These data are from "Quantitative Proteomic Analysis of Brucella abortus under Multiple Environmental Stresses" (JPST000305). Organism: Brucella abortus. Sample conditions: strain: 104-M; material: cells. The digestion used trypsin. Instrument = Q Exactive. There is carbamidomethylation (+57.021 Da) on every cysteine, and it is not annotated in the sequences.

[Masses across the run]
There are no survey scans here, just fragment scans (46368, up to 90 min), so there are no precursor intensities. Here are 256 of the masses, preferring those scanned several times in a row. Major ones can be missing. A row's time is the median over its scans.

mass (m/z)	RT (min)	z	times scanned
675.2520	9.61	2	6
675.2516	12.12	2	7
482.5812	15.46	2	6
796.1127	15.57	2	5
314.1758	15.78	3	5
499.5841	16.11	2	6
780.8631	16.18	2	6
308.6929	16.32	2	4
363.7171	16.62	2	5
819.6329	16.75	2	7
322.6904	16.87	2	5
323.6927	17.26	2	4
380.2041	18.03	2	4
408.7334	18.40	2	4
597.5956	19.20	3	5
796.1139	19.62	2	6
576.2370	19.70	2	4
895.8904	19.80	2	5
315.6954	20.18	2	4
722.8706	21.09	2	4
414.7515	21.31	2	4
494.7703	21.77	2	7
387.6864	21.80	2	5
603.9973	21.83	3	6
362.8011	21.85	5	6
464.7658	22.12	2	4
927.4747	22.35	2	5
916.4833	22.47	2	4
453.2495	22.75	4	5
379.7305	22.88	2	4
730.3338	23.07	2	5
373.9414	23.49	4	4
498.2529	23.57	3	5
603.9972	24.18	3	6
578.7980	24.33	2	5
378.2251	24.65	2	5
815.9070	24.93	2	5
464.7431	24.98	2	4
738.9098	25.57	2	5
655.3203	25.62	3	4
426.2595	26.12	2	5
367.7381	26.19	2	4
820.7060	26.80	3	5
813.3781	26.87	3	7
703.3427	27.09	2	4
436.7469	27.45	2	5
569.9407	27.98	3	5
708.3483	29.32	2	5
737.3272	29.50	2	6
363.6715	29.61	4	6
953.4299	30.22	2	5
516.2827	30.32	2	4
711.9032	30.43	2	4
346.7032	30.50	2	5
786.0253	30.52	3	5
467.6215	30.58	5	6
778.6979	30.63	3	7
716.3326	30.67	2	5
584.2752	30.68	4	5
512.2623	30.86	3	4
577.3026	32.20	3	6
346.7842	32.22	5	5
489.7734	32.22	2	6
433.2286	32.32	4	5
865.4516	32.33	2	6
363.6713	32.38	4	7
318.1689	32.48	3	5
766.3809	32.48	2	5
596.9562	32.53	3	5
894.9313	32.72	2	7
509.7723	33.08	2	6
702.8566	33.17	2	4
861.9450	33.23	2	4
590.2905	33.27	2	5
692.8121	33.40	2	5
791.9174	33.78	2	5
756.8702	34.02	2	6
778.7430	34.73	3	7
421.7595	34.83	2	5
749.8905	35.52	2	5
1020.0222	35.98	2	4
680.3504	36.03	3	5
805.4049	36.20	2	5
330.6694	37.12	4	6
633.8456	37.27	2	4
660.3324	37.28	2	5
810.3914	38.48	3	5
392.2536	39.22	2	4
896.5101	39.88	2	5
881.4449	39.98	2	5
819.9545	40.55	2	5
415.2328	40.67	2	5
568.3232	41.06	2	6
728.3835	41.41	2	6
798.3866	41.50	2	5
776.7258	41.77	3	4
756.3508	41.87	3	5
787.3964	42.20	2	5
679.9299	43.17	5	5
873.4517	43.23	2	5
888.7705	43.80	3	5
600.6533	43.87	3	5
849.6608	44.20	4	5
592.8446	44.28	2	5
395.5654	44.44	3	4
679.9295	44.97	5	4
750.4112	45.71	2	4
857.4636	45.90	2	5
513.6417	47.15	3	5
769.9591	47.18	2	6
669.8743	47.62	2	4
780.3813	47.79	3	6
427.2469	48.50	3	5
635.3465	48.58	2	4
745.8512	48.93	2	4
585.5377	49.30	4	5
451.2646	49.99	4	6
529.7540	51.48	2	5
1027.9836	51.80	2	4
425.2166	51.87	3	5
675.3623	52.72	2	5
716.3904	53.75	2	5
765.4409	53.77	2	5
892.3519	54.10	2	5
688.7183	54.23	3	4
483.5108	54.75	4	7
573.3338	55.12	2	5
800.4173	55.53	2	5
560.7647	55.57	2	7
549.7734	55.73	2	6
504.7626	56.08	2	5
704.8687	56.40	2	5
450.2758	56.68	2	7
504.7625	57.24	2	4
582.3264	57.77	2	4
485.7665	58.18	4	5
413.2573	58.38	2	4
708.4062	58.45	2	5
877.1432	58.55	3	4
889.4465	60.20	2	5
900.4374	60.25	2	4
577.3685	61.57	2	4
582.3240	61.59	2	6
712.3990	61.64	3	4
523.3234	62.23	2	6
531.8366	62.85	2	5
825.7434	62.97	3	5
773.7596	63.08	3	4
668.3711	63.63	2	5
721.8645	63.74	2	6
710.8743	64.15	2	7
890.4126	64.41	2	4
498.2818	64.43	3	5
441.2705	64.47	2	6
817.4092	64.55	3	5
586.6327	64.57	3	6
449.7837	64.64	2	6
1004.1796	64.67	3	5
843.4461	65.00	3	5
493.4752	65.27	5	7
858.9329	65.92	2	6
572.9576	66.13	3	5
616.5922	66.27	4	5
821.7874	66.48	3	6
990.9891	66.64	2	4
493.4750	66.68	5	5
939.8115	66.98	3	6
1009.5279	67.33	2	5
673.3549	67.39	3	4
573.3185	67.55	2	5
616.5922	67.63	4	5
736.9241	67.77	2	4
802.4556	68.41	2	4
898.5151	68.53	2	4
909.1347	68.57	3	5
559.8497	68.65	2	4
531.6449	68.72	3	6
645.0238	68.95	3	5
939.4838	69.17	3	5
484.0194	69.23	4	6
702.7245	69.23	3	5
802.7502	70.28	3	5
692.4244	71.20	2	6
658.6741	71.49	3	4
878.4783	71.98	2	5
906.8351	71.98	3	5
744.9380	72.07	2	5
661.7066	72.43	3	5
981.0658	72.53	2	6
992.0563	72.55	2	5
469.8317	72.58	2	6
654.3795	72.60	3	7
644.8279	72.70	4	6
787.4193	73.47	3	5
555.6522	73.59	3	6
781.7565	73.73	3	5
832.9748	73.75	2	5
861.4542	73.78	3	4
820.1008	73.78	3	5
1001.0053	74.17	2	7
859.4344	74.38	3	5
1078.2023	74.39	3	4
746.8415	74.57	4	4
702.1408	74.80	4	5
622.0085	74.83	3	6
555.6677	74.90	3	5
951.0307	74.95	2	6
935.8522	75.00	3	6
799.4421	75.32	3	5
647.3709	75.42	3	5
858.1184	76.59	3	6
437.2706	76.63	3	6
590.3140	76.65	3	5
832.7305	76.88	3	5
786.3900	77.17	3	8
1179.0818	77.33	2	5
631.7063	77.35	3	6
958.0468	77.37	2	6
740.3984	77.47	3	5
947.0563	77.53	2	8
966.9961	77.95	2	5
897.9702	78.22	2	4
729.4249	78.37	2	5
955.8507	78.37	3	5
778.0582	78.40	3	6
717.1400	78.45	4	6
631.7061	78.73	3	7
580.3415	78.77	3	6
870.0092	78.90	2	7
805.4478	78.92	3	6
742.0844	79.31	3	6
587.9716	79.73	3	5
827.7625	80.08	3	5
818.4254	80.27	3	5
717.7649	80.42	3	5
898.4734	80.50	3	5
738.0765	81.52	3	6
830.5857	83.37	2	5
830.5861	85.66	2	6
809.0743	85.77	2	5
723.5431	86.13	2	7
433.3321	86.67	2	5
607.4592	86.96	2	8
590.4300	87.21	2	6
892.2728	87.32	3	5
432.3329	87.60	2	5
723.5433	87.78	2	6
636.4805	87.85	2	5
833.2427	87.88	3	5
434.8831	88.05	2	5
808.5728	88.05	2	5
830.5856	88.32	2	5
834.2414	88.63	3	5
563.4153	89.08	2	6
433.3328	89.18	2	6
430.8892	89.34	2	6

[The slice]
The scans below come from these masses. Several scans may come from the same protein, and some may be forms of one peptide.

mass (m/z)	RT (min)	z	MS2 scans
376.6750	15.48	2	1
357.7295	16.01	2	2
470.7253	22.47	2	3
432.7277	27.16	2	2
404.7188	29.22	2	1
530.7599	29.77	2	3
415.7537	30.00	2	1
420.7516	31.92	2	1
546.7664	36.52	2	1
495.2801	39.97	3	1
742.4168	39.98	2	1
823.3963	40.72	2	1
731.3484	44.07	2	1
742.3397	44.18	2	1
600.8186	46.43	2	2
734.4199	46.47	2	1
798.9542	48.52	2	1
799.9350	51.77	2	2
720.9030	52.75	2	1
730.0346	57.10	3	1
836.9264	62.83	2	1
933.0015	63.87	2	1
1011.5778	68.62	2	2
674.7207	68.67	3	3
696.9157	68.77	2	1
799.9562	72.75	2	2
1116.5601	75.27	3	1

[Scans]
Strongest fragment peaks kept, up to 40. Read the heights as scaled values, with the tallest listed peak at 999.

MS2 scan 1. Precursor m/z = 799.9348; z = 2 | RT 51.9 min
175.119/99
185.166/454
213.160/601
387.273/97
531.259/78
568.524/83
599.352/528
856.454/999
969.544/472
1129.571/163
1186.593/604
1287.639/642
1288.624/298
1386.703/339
Best hit: VIVTGCLGAEPDVIR, probability 0.99
Peak assignments:
* 175.119 = y1
* 185.166 = a2
* 213.160 = b2
* 387.273 = y3
* 599.352 = y5
* 856.454 = y8
* 969.544 = y9
* 1129.571 = y10
* 1186.593 = y11
* 1287.639 = y12
* 1386.703 = y13

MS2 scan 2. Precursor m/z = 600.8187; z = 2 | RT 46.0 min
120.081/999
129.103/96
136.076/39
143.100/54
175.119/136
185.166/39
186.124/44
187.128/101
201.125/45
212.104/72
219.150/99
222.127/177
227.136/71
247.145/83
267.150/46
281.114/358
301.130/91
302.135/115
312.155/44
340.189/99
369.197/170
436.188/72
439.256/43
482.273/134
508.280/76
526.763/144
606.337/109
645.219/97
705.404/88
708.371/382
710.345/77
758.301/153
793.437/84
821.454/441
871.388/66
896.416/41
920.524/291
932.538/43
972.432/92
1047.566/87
Best hit: GAGKPAPEIVFD, probability 0.85
Peak assignments:
* 120.081 = Imm-F
* 186.124 = internal GK
* 219.150 = internal VF-CO
* 247.145 = internal VF
* 281.114 = y2
* 340.189 = internal PEI
* 439.256 = internal PEIV
* 482.273 = b6
* 508.280 = y9++
* 708.371 = b8
* 821.454 = b9
* 920.524 = b10

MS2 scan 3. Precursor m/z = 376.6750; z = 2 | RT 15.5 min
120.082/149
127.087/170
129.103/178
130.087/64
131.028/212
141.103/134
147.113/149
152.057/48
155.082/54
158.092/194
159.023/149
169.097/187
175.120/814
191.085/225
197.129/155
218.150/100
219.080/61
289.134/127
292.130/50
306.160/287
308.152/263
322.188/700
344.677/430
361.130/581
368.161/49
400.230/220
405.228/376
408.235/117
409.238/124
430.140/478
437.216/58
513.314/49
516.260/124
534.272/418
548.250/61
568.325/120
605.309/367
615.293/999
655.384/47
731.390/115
Best hit: none found

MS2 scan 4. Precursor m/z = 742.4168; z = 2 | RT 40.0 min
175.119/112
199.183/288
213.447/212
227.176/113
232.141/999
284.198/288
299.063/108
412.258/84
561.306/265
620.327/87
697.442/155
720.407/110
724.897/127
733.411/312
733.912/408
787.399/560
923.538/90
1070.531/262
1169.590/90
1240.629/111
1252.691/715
Best hit: LLGLSGRPETVEGR, probability 0.90
Peak assignments:
* 175.119 = y1
* 199.183 = a2
* 227.176 = b2
* 232.141 = y2
* 284.198 = b3
* 561.306 = y5
* 620.327 = y12-H2O++
* 697.442 = b7
* 733.411 = precursor-H2O++
* 733.912 = precursor-NH3++
* 787.399 = y7
* 923.538 = b9
* 1070.531 = y10-NH3
* 1240.629 = y12-NH3
* 1252.691 = b12

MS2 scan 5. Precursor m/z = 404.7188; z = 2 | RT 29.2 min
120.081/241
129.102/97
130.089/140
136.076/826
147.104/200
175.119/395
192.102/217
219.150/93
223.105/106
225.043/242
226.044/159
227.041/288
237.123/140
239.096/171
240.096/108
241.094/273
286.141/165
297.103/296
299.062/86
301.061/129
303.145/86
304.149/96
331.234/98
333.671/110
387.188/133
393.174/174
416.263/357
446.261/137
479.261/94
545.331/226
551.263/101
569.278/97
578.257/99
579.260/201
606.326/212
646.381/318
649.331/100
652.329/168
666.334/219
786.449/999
Best hit: unknown

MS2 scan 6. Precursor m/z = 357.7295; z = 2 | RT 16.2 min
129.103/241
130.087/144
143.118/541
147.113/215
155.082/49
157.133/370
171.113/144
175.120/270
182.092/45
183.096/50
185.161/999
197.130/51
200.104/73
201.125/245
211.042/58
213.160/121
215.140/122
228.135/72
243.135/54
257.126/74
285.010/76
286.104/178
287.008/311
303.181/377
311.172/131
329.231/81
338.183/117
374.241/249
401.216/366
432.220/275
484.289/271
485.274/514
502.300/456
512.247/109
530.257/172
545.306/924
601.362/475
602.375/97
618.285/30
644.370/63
Best hit: LVQAGVK, probability 0.98
Peak assignments:
* 129.103 = y1-H2O
* 130.087 = y1-NH3
* 147.113 = y1
* 213.160 = b2
* 228.135 = internal AGV
* 257.126 = internal QAG
* 374.241 = y4
* 485.274 = y5-NH3
* 502.300 = y5
* 601.362 = y6

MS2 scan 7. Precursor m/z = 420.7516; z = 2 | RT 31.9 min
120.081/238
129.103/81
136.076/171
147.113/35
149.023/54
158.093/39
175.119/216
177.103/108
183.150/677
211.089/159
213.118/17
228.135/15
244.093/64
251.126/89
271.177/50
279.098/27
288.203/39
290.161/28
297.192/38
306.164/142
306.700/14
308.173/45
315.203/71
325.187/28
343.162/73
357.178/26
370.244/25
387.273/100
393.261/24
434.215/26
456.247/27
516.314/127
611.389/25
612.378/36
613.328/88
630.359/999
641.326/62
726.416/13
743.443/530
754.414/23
Best hit: PINEVLR, probability 0.99
Peak assignments:
* 158.093 = y1-NH3
* 175.119 = y1
* 183.150 = a2
* 228.135 = internal IN
* 244.093 = internal NE
* 271.177 = y2-NH3
* 288.203 = y2
* 297.192 = a3
* 325.187 = b3
* 343.162 = internal NEV
* 357.178 = internal INE
* 370.244 = y3-NH3
* 387.273 = y3
* 456.247 = internal INEV
* 516.314 = y4
* 613.328 = y5-NH3
* 630.359 = y5
* 726.416 = y6-NH3
* 743.443 = y6

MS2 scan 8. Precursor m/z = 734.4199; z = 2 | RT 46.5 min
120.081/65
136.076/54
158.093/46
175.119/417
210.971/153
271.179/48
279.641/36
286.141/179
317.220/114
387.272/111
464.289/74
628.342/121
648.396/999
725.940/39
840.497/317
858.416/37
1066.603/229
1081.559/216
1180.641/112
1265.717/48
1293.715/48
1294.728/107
Best hit: GDLVSRPINEVLR, probability 0.99
Peak assignments:
* 158.093 = y1-NH3
* 175.119 = y1
* 271.179 = y2-NH3
* 286.141 = b3
* 387.272 = y3
* 628.342 = b6
* 648.396 = y11++
* 840.497 = y7
* 1066.603 = y9-NH3
* 1081.559 = b10
* 1180.641 = b11
* 1265.717 = a12
* 1293.715 = b12

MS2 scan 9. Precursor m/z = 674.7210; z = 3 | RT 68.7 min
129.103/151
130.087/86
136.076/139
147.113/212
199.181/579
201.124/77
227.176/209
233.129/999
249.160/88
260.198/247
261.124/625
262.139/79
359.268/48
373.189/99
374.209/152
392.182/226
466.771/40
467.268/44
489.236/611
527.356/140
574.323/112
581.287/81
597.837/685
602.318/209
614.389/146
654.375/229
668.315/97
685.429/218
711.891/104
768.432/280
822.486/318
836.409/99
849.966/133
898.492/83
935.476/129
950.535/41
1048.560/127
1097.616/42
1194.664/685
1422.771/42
Best hit: ILPYLDIPFQHASPAVLK, probability 0.99
Peak assignments:
* 129.103 = y1-H2O
* 130.087 = y1-NH3
* 136.076 = Imm-Y
* 147.113 = y1
* 199.181 = a2
* 227.176 = b2
* 233.129 = internal PY-CO
* 260.198 = y2
* 261.124 = internal PY
* 359.268 = y3
* 373.189 = internal PFQ
* 374.209 = internal LPY
* 392.182 = internal YLD
* 466.771 = y9-H2O++
* 467.268 = y9-NH3++
* 489.236 = internal PYLD
* 527.356 = y5
* 581.287 = internal PFQHA
* 597.837 = y11++
* 602.318 = internal PYLDI
* 614.389 = y6
* 654.375 = y12++
* 668.315 = internal PFQHAS
* 685.429 = y7
* 711.891 = y13++
* 768.432 = y14++
* 822.486 = y8
* 849.966 = y15++
* 898.492 = y16++
* 950.535 = y9
* 1097.616 = y10
* 1194.664 = y11
* 1422.771 = y13

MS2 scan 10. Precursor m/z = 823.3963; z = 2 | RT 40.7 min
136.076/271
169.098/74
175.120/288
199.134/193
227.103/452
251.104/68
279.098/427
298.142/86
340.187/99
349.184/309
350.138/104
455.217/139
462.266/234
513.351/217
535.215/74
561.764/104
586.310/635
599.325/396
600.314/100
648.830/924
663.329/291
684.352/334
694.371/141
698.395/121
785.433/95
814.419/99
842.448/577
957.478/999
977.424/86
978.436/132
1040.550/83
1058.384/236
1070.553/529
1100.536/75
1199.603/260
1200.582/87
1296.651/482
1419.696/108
Best hit: YDAPEIDGSVHISSR, probability 0.99
Peak assignments:
* 136.076 = Imm-Y
* 169.098 = internal AP
* 175.120 = y1
* 227.103 = internal PE
* 251.104 = a2
* 279.098 = b2
* 298.142 = internal APE
* 340.187 = internal PEI
* 349.184 = y3
* 350.138 = b3
* 455.217 = internal PEID
* 462.266 = y4
* 599.325 = y5
* 600.314 = y11++
* 648.830 = y12++
* 684.352 = y13++
* 698.395 = y6
* 785.433 = y7
* 842.448 = y8
* 957.478 = y9
* 1070.553 = y10
* 1199.603 = y11
* 1296.651 = y12

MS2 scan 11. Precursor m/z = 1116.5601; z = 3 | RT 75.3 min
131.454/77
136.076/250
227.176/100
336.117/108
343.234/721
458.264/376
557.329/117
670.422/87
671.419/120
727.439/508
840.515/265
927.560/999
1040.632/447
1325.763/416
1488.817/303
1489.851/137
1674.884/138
Best hit: unidentified

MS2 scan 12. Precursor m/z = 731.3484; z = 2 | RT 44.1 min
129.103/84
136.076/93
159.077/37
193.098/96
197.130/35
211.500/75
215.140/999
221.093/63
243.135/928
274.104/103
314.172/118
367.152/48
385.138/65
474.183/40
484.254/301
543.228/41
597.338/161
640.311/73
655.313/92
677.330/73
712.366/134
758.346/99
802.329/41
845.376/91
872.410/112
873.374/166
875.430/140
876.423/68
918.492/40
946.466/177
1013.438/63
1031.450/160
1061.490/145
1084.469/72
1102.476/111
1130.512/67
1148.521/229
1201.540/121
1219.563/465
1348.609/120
Best hit: IEASDAYDLHGTAV, probability 0.99
Peak assignments:
* 136.076 = Imm-Y
* 159.077 = internal AS
* 215.140 = a2
* 243.135 = b2
* 274.104 = internal ASD
* 314.172 = b3
* 484.254 = y5
* 597.338 = y6
* 712.366 = y7
* 875.430 = y8
* 946.466 = y9
* 1061.490 = y10
* 1130.512 = y11-H2O
* 1148.521 = y11
* 1219.563 = y12
* 1348.609 = y13

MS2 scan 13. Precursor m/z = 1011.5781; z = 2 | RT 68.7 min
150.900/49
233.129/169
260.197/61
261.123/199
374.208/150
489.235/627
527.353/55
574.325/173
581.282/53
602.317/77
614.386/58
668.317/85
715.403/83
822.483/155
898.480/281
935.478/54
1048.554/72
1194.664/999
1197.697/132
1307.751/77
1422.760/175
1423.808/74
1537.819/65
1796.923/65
Same neutral mass as scan 9, at another charge and at about the same time. Recurring here: that scan's y2, y5, y6, y8, y11 and y13.
Best hit: ILPYLDIPFQHASPAVLK, probability 0.90
Peak assignments:
* 233.129 = internal PY-CO
* 260.197 = y2
* 261.123 = internal PY
* 374.208 = internal LPY
* 489.235 = internal PYLD
* 527.353 = y5
* 581.282 = internal PFQHA
* 602.317 = internal PYLDI
* 614.386 = y6
* 668.317 = internal PFQHAS
* 715.403 = b6
* 822.483 = y8
* 1194.664 = y11
* 1307.751 = y12
* 1422.760 = y13

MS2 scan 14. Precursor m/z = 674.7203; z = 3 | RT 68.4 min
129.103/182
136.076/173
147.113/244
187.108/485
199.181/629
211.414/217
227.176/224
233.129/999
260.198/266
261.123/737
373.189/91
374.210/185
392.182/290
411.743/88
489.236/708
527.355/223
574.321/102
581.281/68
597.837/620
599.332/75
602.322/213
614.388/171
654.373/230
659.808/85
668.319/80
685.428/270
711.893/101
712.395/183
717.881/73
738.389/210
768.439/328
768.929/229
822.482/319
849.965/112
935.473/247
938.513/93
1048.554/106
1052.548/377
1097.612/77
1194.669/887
Same precursor as scan 9 and at about the same time. Recurring here: that scan's y8, y10, y11, y11++, y12++, y13++, y14++ and y15++.
Best hit: ILPYLDIPFQHASPAVLK, probability 0.99
Peak assignments:
* 129.103 = y1-H2O
* 136.076 = Imm-Y
* 147.113 = y1
* 199.181 = a2
* 227.176 = b2
* 233.129 = internal PY-CO
* 260.198 = y2
* 261.123 = internal PY
* 373.189 = internal PFQ
* 374.210 = internal LPY
* 392.182 = internal YLD
* 411.743 = y8++
* 489.236 = internal PYLD
* 527.355 = y5
* 581.281 = internal PFQHA
* 597.837 = y11++
* 599.332 = y16+++
* 602.322 = internal PYLDI
* 614.388 = y6
* 654.373 = y12++
* 668.319 = internal PFQHAS
* 685.428 = y7
* 711.893 = y13++
* 768.439 = y14++
* 822.482 = y8
* 849.965 = y15++
* 938.513 = b17++
* 1097.612 = y10
* 1194.669 = y11

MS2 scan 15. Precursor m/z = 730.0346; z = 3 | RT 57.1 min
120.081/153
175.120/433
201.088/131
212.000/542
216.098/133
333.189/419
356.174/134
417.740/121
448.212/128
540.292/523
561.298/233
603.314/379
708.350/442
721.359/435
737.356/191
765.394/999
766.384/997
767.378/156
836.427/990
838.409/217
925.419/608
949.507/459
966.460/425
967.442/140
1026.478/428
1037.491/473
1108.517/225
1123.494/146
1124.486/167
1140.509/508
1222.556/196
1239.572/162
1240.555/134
Best hit: KHDGADLVIVNTCGFLDSAR, probability 0.99
Peak assignments:
* 120.081 = Imm-F
* 175.120 = y1
* 216.098 = y4-NH3++
* 333.189 = y3
* 448.212 = y4
* 561.298 = y5
* 737.356 = b7
* 765.394 = y7
* 836.427 = b8
* 925.419 = y8
* 949.507 = b9
* 1026.478 = y9
* 1123.494 = y10-NH3
* 1140.509 = y10
* 1222.556 = y11-NH3
* 1239.572 = y11

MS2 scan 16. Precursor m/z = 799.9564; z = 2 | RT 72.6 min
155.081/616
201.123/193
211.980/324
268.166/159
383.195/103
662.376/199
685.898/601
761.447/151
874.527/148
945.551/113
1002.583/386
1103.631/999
Best hit: DIPGITGALVTLTAEK, probability 0.99
Peak assignments:
* 155.081 = internal PG
* 201.123 = a2
* 268.166 = internal IPG
* 383.195 = b4
* 662.376 = y6
* 685.898 = y14++
* 761.447 = y7
* 874.527 = y8
* 945.551 = y9
* 1002.583 = y10
* 1103.631 = y11

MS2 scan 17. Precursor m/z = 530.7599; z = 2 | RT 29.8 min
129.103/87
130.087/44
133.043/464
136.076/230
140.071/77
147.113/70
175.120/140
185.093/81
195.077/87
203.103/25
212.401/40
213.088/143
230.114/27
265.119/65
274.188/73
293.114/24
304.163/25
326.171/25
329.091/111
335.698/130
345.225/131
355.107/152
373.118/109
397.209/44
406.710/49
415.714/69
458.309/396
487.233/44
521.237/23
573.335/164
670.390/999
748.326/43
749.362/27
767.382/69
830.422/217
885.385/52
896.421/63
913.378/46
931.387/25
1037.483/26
Best hit: ETCPDLAVR, probability 0.99
Peak assignments:
* 133.043 = Imm-C(cam)
* 175.120 = y1
* 203.103 = a2
* 213.088 = b2-H2O
* 274.188 = y2
* 326.171 = internal PDL
* 335.698 = y6++
* 345.225 = y3
* 373.118 = b3-H2O
* 397.209 = internal PDLA
* 406.710 = y7-H2O++
* 415.714 = y7++
* 458.309 = y4
* 573.335 = y5
* 670.390 = y6
* 830.422 = y7

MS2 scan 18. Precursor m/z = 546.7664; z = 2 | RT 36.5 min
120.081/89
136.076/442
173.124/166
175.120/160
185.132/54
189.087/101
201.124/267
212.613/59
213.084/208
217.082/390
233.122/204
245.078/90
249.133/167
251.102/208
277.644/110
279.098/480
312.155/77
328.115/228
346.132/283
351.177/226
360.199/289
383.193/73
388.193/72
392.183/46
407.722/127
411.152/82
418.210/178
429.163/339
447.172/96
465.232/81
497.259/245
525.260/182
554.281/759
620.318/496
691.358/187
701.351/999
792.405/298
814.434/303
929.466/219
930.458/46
Best hit: YDIFGHGGAR, probability 0.99
Peak assignments:
* 120.081 = Imm-F
* 136.076 = Imm-Y
* 175.120 = y1
* 249.133 = y5++
* 251.102 = a2
* 277.644 = y6++
* 279.098 = b2
* 351.177 = y7++
* 360.199 = y4
* 392.183 = b3
* 407.722 = y8++
* 465.232 = y9++
* 497.259 = y5
* 554.281 = y6
* 701.351 = y7
* 814.434 = y8
* 929.466 = y9

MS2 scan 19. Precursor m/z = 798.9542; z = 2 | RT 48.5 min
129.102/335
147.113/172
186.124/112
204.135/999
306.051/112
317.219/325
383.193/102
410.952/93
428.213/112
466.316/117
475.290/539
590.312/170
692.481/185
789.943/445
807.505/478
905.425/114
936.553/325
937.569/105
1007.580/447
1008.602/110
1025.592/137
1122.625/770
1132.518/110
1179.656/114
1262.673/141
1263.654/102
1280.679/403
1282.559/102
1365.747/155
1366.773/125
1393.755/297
Best hit: RLPVIIDEAN(+0.98)GTIGK, probability 0.99
Peak assignments:
* 129.102 = y1-H2O
* 147.113 = y1
* 186.124 = y2-H2O
* 204.135 = y2
* 317.219 = y3
* 466.316 = b4
* 475.290 = y5
* 590.312 = y6
* 692.481 = b6
* 789.943 = precursor-H2O++
* 807.505 = b7
* 905.425 = y9
* 936.553 = b8
* 1007.580 = b9
* 1122.625 = b10
* 1179.656 = b11
* 1262.673 = b12-H2O
* 1263.654 = b12-NH3
* 1280.679 = b12
* 1393.755 = b13

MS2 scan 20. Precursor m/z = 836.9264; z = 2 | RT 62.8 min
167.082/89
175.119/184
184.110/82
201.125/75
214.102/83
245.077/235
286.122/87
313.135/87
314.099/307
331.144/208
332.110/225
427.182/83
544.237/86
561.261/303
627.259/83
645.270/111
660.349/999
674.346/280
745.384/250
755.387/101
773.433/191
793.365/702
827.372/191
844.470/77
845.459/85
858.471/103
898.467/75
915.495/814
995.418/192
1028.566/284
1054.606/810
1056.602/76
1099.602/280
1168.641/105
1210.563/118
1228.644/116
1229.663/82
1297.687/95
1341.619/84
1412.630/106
Best hit: DESLEAIGLALNENGK, probability 0.99
Peak assignments:
* 201.125 = internal SL
* 245.077 = b2
* 314.099 = b3-H2O
* 332.110 = b3
* 427.182 = b4-H2O
* 544.237 = y5-NH3
* 561.261 = y5
* 627.259 = b6-H2O
* 645.270 = b6
* 674.346 = y6
* 745.384 = y7
* 858.471 = y8
* 898.467 = y9-NH3
* 915.495 = y9
* 1028.566 = y10
* 1099.602 = y11
* 1228.644 = y12
Probable second peptide in the scan: AAMTENPLAIPGFSPR, charge 2, m/z 836.43; its peaks: y1 175.119, y6 660.349, y7 773.433, y8 844.470, y10 1054.606, y11 1168.641, y12 1297.687

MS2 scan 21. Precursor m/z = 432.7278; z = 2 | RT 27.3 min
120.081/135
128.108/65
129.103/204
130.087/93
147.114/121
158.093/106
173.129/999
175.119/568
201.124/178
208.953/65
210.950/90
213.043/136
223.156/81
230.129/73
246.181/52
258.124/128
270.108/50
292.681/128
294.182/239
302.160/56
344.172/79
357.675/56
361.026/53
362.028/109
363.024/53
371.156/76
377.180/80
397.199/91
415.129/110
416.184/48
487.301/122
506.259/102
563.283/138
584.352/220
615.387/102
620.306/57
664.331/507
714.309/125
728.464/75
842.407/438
Best hit: TVTGPDFK, probability 0.99
Peak assignments:
* 120.081 = Imm-F
* 129.103 = y1-H2O
* 130.087 = y1-NH3
* 147.114 = y1
* 173.129 = a2
* 201.124 = b2
* 270.108 = internal GPD
* 294.182 = y2
* 371.156 = internal TGPD
* 506.259 = y4
* 563.283 = y5
* 664.331 = y6

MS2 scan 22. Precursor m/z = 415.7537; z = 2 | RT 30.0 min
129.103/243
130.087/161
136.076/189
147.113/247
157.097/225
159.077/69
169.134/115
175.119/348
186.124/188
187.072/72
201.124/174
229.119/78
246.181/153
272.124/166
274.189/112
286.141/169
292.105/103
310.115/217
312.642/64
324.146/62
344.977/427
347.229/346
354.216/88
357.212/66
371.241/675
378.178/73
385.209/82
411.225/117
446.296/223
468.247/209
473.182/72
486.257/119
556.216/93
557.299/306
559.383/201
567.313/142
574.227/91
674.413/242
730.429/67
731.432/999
Best hit: VGDIVTVK, probability 0.99
Peak assignments:
* 129.103 = a2
* 130.087 = y1-NH3
* 147.113 = y1
* 157.097 = b2
* 201.124 = internal VT
* 229.119 = internal DI
* 246.181 = y2
* 272.124 = b3
* 286.141 = internal GDI
* 347.229 = y3
* 357.212 = y7-H2O++
* 385.209 = b4
* 446.296 = y4
* 559.383 = y5
* 567.313 = b6-H2O
* 674.413 = y6
* 731.432 = y7
Probable second peptide in the scan: GDHYTLGEPVR, charge 3, m/z 415.21; its peaks: y1 175.119, y2 274.189, b3 310.115, y3 371.241, b4 473.182, b5 574.227

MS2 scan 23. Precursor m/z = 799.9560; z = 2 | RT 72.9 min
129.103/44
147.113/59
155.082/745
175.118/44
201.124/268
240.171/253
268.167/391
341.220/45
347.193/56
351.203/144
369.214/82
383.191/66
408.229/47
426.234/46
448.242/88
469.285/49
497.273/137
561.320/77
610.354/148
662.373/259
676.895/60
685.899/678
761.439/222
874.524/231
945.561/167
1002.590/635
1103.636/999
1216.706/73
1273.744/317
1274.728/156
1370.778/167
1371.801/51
The same precursor as scan 16 and at about the same time. The peaks in common include that scan's b4, y6, y7, y8, y9, y10, y11 and y14++.
Best hit: DIPGITGALVTLTAEK, probability 0.99
Peak assignments:
* 129.103 = y1-H2O
* 147.113 = y1
* 155.082 = internal PG
* 201.124 = a2
* 268.167 = internal IPG
* 341.220 = internal GALV
* 347.193 = y3
* 369.214 = internal PGIT
* 383.191 = b4
* 426.234 = internal PGITG
* 448.242 = y4
* 497.273 = internal PGITGA
* 561.320 = y5
* 662.373 = y6
* 676.895 = y14-H2O++
* 685.899 = y14++
* 761.439 = y7
* 874.524 = y8
* 945.561 = y9
* 1002.590 = y10
* 1103.636 = y11
* 1216.706 = y12
* 1273.744 = y13
* 1370.778 = y14

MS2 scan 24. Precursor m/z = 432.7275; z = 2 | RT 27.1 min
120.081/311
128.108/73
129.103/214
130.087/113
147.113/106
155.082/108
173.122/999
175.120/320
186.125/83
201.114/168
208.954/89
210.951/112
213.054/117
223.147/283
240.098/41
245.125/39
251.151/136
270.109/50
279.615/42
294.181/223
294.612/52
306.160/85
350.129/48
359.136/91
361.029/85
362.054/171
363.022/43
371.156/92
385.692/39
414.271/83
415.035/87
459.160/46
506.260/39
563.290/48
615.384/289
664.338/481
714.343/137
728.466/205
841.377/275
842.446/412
The same precursor as scan 21 and at about the same time. Shared peaks include that scan's y1, y2, y4, y5 and y6.
Best hit: TVTGPDFK, probability 0.99
Peak assignments:
* 120.081 = Imm-F
* 129.103 = y1-H2O
* 130.087 = y1-NH3
* 147.113 = y1
* 245.125 = y4-NH3++
* 270.109 = internal GPD
* 294.181 = y2
* 371.156 = internal TGPD
* 506.260 = y4
* 563.290 = y5
* 664.338 = y6

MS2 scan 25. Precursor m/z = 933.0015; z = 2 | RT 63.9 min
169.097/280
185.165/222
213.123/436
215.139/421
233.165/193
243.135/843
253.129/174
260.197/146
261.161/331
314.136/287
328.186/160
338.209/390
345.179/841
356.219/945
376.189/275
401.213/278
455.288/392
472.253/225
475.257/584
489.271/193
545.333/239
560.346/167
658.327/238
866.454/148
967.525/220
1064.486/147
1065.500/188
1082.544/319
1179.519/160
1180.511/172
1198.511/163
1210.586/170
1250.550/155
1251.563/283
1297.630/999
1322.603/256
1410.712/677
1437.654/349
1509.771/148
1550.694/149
Best hit: EILVISQDTSAYGLDIK, probability 0.99
Peak assignments:
* 215.139 = a2
* 243.135 = b2
* 260.197 = y2
* 338.209 = b3-H2O
* 356.219 = b3
* 455.288 = b4
* 475.257 = y9-H2O++
* 545.333 = y5
* 866.454 = y8
* 967.525 = y9
* 1065.500 = y10-NH3
* 1082.544 = y10
* 1210.586 = y11
* 1297.630 = y12
* 1410.712 = y13
* 1509.771 = y14
Probable second peptide in the scan: TPDLDAADCFVWAPER, charge 2, m/z 931.92; its peaks: b3 314.136, y3 401.213, y4 472.253, y5 658.327

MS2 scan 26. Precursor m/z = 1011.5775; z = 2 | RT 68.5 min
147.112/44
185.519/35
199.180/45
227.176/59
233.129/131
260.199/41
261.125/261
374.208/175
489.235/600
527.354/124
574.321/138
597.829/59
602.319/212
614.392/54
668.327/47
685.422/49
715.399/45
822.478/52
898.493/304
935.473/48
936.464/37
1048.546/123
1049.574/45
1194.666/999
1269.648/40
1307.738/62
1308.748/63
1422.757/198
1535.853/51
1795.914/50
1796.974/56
Same neutral mass as scan 9, in a different charge state and at about the same time. The peaks in common include scan 9's y5, y6, y7, y8, y11, y11++, y13 and y16++.
Best hit: ILPYLDIPFQHASPAVLK, probability 0.99
Peak assignments:
* 147.112 = y1
* 199.180 = a2
* 227.176 = b2
* 233.129 = internal PY-CO
* 260.199 = y2
* 261.125 = internal PY
* 374.208 = internal LPY
* 489.235 = internal PYLD
* 527.354 = y5
* 597.829 = y11++
* 602.319 = internal PYLDI
* 614.392 = y6
* 685.422 = y7
* 715.399 = b6
* 822.478 = y8
* 898.493 = y16++
* 1194.666 = y11
* 1307.738 = y12
* 1308.748 = y12 M+1
* 1422.757 = y13
* 1535.853 = y14

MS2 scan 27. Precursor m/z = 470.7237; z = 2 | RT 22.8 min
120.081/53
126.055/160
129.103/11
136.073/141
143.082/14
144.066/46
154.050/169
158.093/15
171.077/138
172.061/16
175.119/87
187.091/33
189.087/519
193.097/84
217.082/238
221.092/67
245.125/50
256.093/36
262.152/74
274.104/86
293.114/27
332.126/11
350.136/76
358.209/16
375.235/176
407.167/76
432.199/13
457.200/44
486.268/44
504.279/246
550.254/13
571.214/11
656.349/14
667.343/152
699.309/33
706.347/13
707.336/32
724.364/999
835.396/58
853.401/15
Best hit: SEGYEISR, probability 0.99
Peak assignments:
* 158.093 = y1-NH3
* 175.119 = y1
* 189.087 = a2
* 193.097 = internal GY-CO
* 217.082 = b2
* 221.092 = internal GY
* 245.125 = y2-NH3
* 256.093 = b3-H2O
* 262.152 = y2
* 274.104 = b3
* 293.114 = internal YE
* 332.126 = internal EGY-H2O
* 350.136 = internal EGY
* 358.209 = y3-NH3
* 375.235 = y3
* 486.268 = y4-H2O
* 504.279 = y4
* 667.343 = y5
* 706.347 = y6-H2O
* 707.336 = y6-NH3
* 724.364 = y6
* 835.396 = y7-H2O
* 853.401 = y7

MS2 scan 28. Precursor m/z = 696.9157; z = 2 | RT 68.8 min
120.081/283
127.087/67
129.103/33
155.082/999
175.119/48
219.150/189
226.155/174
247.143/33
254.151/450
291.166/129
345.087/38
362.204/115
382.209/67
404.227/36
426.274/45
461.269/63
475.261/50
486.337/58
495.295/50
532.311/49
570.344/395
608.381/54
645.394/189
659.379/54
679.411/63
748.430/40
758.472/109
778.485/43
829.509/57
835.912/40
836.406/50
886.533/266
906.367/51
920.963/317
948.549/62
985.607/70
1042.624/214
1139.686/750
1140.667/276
Best hit: PGVPGVGAIIAVASGK, probability 0.99
Peak assignments:
* 127.087 = a2
* 129.103 = y1-H2O
* 155.082 = b2
* 226.155 = a3
* 254.151 = b3
* 291.166 = y3
* 362.204 = y4
* 382.209 = internal PGVGA
* 461.269 = y5
* 495.295 = internal PGVGAI
* 532.311 = y6
* 570.344 = y13++
* 645.394 = y7
* 748.430 = b9
* 758.472 = y8
* 829.509 = y9
* 886.533 = y10
* 985.607 = y11
* 1042.624 = y12
* 1139.686 = y13

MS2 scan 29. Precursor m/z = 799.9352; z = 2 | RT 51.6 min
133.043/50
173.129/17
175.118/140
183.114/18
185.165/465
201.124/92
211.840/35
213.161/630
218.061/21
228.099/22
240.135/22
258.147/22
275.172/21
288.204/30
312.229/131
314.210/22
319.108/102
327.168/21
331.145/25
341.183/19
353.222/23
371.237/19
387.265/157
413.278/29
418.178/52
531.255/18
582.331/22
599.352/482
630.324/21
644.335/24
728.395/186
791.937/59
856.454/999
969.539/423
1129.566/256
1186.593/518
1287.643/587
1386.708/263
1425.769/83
Same precursor as scan 1 and at about the same time. The peaks in common include that scan's y1, y5, y8, y9, y10, y11, y12 and y13.
Best hit: VIVTGCLGAEPDVIR, probability 0.99
Peak assignments:
* 133.043 = Imm-C(cam)
* 173.129 = internal VT-CO
* 175.118 = y1
* 183.114 = internal VT-H2O
* 185.165 = a2
* 201.124 = internal VT
* 213.161 = b2
* 218.061 = internal GC
* 240.135 = internal VTG-H2O
* 258.147 = internal VTG
* 288.204 = y2
* 312.229 = b3
* 314.210 = internal IVT
* 319.108 = internal TGC
* 331.145 = internal GCL
* 413.278 = b4
* 418.178 = internal VTGC
* 582.331 = y5-NH3
* 599.352 = y5
* 630.324 = b6
* 728.395 = y6
* 856.454 = y8
* 969.539 = y9
* 1129.566 = y10
* 1186.593 = y11
* 1287.643 = y12
* 1386.708 = y13

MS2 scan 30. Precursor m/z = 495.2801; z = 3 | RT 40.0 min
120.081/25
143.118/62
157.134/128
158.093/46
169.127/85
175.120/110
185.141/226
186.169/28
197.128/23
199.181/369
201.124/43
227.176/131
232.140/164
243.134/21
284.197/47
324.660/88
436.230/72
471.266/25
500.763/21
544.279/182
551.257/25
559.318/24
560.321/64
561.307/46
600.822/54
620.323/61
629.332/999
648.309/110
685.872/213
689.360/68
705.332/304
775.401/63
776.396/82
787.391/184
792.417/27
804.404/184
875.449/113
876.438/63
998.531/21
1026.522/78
Same neutral mass as scan 4, at another charge and at about the same time. The peaks in common include scan 4's b2, b3, y1, y2, y5 and y7.
Best hit: LLGLSGRPETVEGR, probability 0.99
Peak assignments:
* 158.093 = y1-NH3
* 175.120 = y1
* 199.181 = a2
* 201.124 = internal LS
* 227.176 = b2
* 232.140 = y2
* 284.197 = b3
* 500.763 = y9++
* 544.279 = y10++
* 561.307 = y5
* 600.822 = y11++
* 620.323 = y12-H2O++
* 629.332 = y12++
* 685.872 = y13++
* 787.391 = y7

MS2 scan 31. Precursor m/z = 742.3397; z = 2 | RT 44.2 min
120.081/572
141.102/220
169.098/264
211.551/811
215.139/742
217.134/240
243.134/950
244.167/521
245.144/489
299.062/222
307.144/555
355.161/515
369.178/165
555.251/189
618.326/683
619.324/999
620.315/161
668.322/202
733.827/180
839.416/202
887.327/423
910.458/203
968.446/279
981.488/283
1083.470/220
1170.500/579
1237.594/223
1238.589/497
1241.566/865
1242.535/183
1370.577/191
Best hit: IEASDAYDLHGTAV plus a sodium ion in place of a proton (+21.982 Da), site not determined, probability 0.40
Peak assignments:
* 215.139 = a2
* 243.134 = b2
* 733.827 = precursor-NH3++
* 887.327 = b8
* 968.446 = y9
* 1083.470 = y10
* 1170.500 = y11
* 1370.577 = y13

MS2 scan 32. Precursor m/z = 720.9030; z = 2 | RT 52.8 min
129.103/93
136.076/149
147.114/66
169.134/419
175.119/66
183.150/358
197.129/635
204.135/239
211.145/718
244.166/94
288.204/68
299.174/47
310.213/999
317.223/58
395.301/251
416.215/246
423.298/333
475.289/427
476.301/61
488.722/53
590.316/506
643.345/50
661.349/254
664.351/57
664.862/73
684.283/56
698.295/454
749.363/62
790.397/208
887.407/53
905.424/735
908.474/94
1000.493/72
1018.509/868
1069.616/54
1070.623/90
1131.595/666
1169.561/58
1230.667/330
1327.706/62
Relative to scan 19, this peptide measures about 156.10 Da lighter. The peaks in common include that scan's y1, y2, y3, y5, y6 and y9. Moved by the same mass: that scan's b4 to 310.213 (b3 here).
Best hit: LPVIIDEAN(+0.98)GTIGK, probability 0.99
Peak assignments:
* 129.103 = y1-H2O
* 147.114 = y1
* 169.134 = internal PV-CO
* 183.150 = a2
* 197.129 = internal PV
* 204.135 = y2
* 211.145 = b2
* 310.213 = b3
* 317.223 = y3
* 395.301 = a4
* 423.298 = b4
* 475.289 = y5
* 590.316 = y6
* 643.345 = y7-H2O
* 661.349 = y7
* 790.397 = y8
* 887.407 = y9-H2O
* 905.424 = y9
* 1000.493 = y10-H2O
* 1018.509 = y10
* 1131.595 = y11
* 1230.667 = y12
* 1327.706 = y13

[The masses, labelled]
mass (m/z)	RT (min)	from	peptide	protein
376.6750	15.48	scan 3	unlabelled	-
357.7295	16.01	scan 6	LVQAGVK	rimO
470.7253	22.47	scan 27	SEGYEISR	rimO
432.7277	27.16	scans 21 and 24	TVTGPDFK	Iron-sulfur cluster carrier protein (Q57FV9)
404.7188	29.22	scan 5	unlabelled	-
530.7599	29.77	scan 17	ETCPDLAVR	rimO
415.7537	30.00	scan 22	VGDIVTVK	rimO
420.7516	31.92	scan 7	PINEVLR	rimO
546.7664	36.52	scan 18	YDIFGHGGAR	Iron-sulfur cluster carrier protein (Q57FV9)
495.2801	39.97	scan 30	LLGLSGRPETVEGR	Iron-sulfur cluster carrier protein (Q57FV9)
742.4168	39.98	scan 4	LLGLSGRPETVEGR	Iron-sulfur cluster carrier protein (Q57FV9)
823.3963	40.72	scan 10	YDAPEIDGSVHISSR	rimO
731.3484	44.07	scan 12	IEASDAYDLHGTAV	rimO
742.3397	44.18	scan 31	IEASDAYDLHGTAV with a sodium ion in place of a proton (+21.982 Da); the site is not settled (only a guess)	rimO, if the peptide is right
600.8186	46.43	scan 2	GAGKPAPEIVFD	Iron-sulfur cluster carrier protein (Q57FV9)
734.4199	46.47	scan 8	GDLVSRPINEVLR	rimO
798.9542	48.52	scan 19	RLPVIIDEAN(+0.98)GTIGK	rimO
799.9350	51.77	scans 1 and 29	VIVTGCLGAEPDVIR	rimO
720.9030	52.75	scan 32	LPVIIDEAN(+0.98)GTIGK	rimO
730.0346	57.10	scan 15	KHDGADLVIVNTCGFLDSAR	rimO
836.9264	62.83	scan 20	DESLEAIGLALNENGK	rimO
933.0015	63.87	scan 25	EILVISQDTSAYGLDIK	rimO
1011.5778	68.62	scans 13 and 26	ILPYLDIPFQHASPAVLK	rimO
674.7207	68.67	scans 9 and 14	ILPYLDIPFQHASPAVLK	rimO
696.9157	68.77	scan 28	PGVPGVGAIIAVASGK	Iron-sulfur cluster carrier protein (Q57FV9)
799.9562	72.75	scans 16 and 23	DIPGITGALVTLTAEK	Iron-sulfur cluster carrier protein (Q57FV9)
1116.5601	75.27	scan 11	unlabelled	-

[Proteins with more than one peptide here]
- Scans 1, 6, 7, 8, 9, 10, 12, 13, 14, 15, 17, 19, 20, 22, 25, 26, 27, 29 and 32: 15 peptides of Ribosomal protein uS12 methylthiotransferase RimO (rimO, Q577W6). These scans cover residues 29-87, 159-171, 176-199, 251-268, 288-296, 378-392, 397-411 and 416-437 of its 437 residues. Scan 31 may belong here too.
- Scans 2, 4, 16, 18, 21, 23, 24, 28 and 30: 6 peptides of Iron-sulfur cluster carrier protein (BruAb1_0057, Q57FV9). These scans cover residues 15-22, 68-83, 120-135, 173-186, 308-317 and 376-387 of its 387 residues.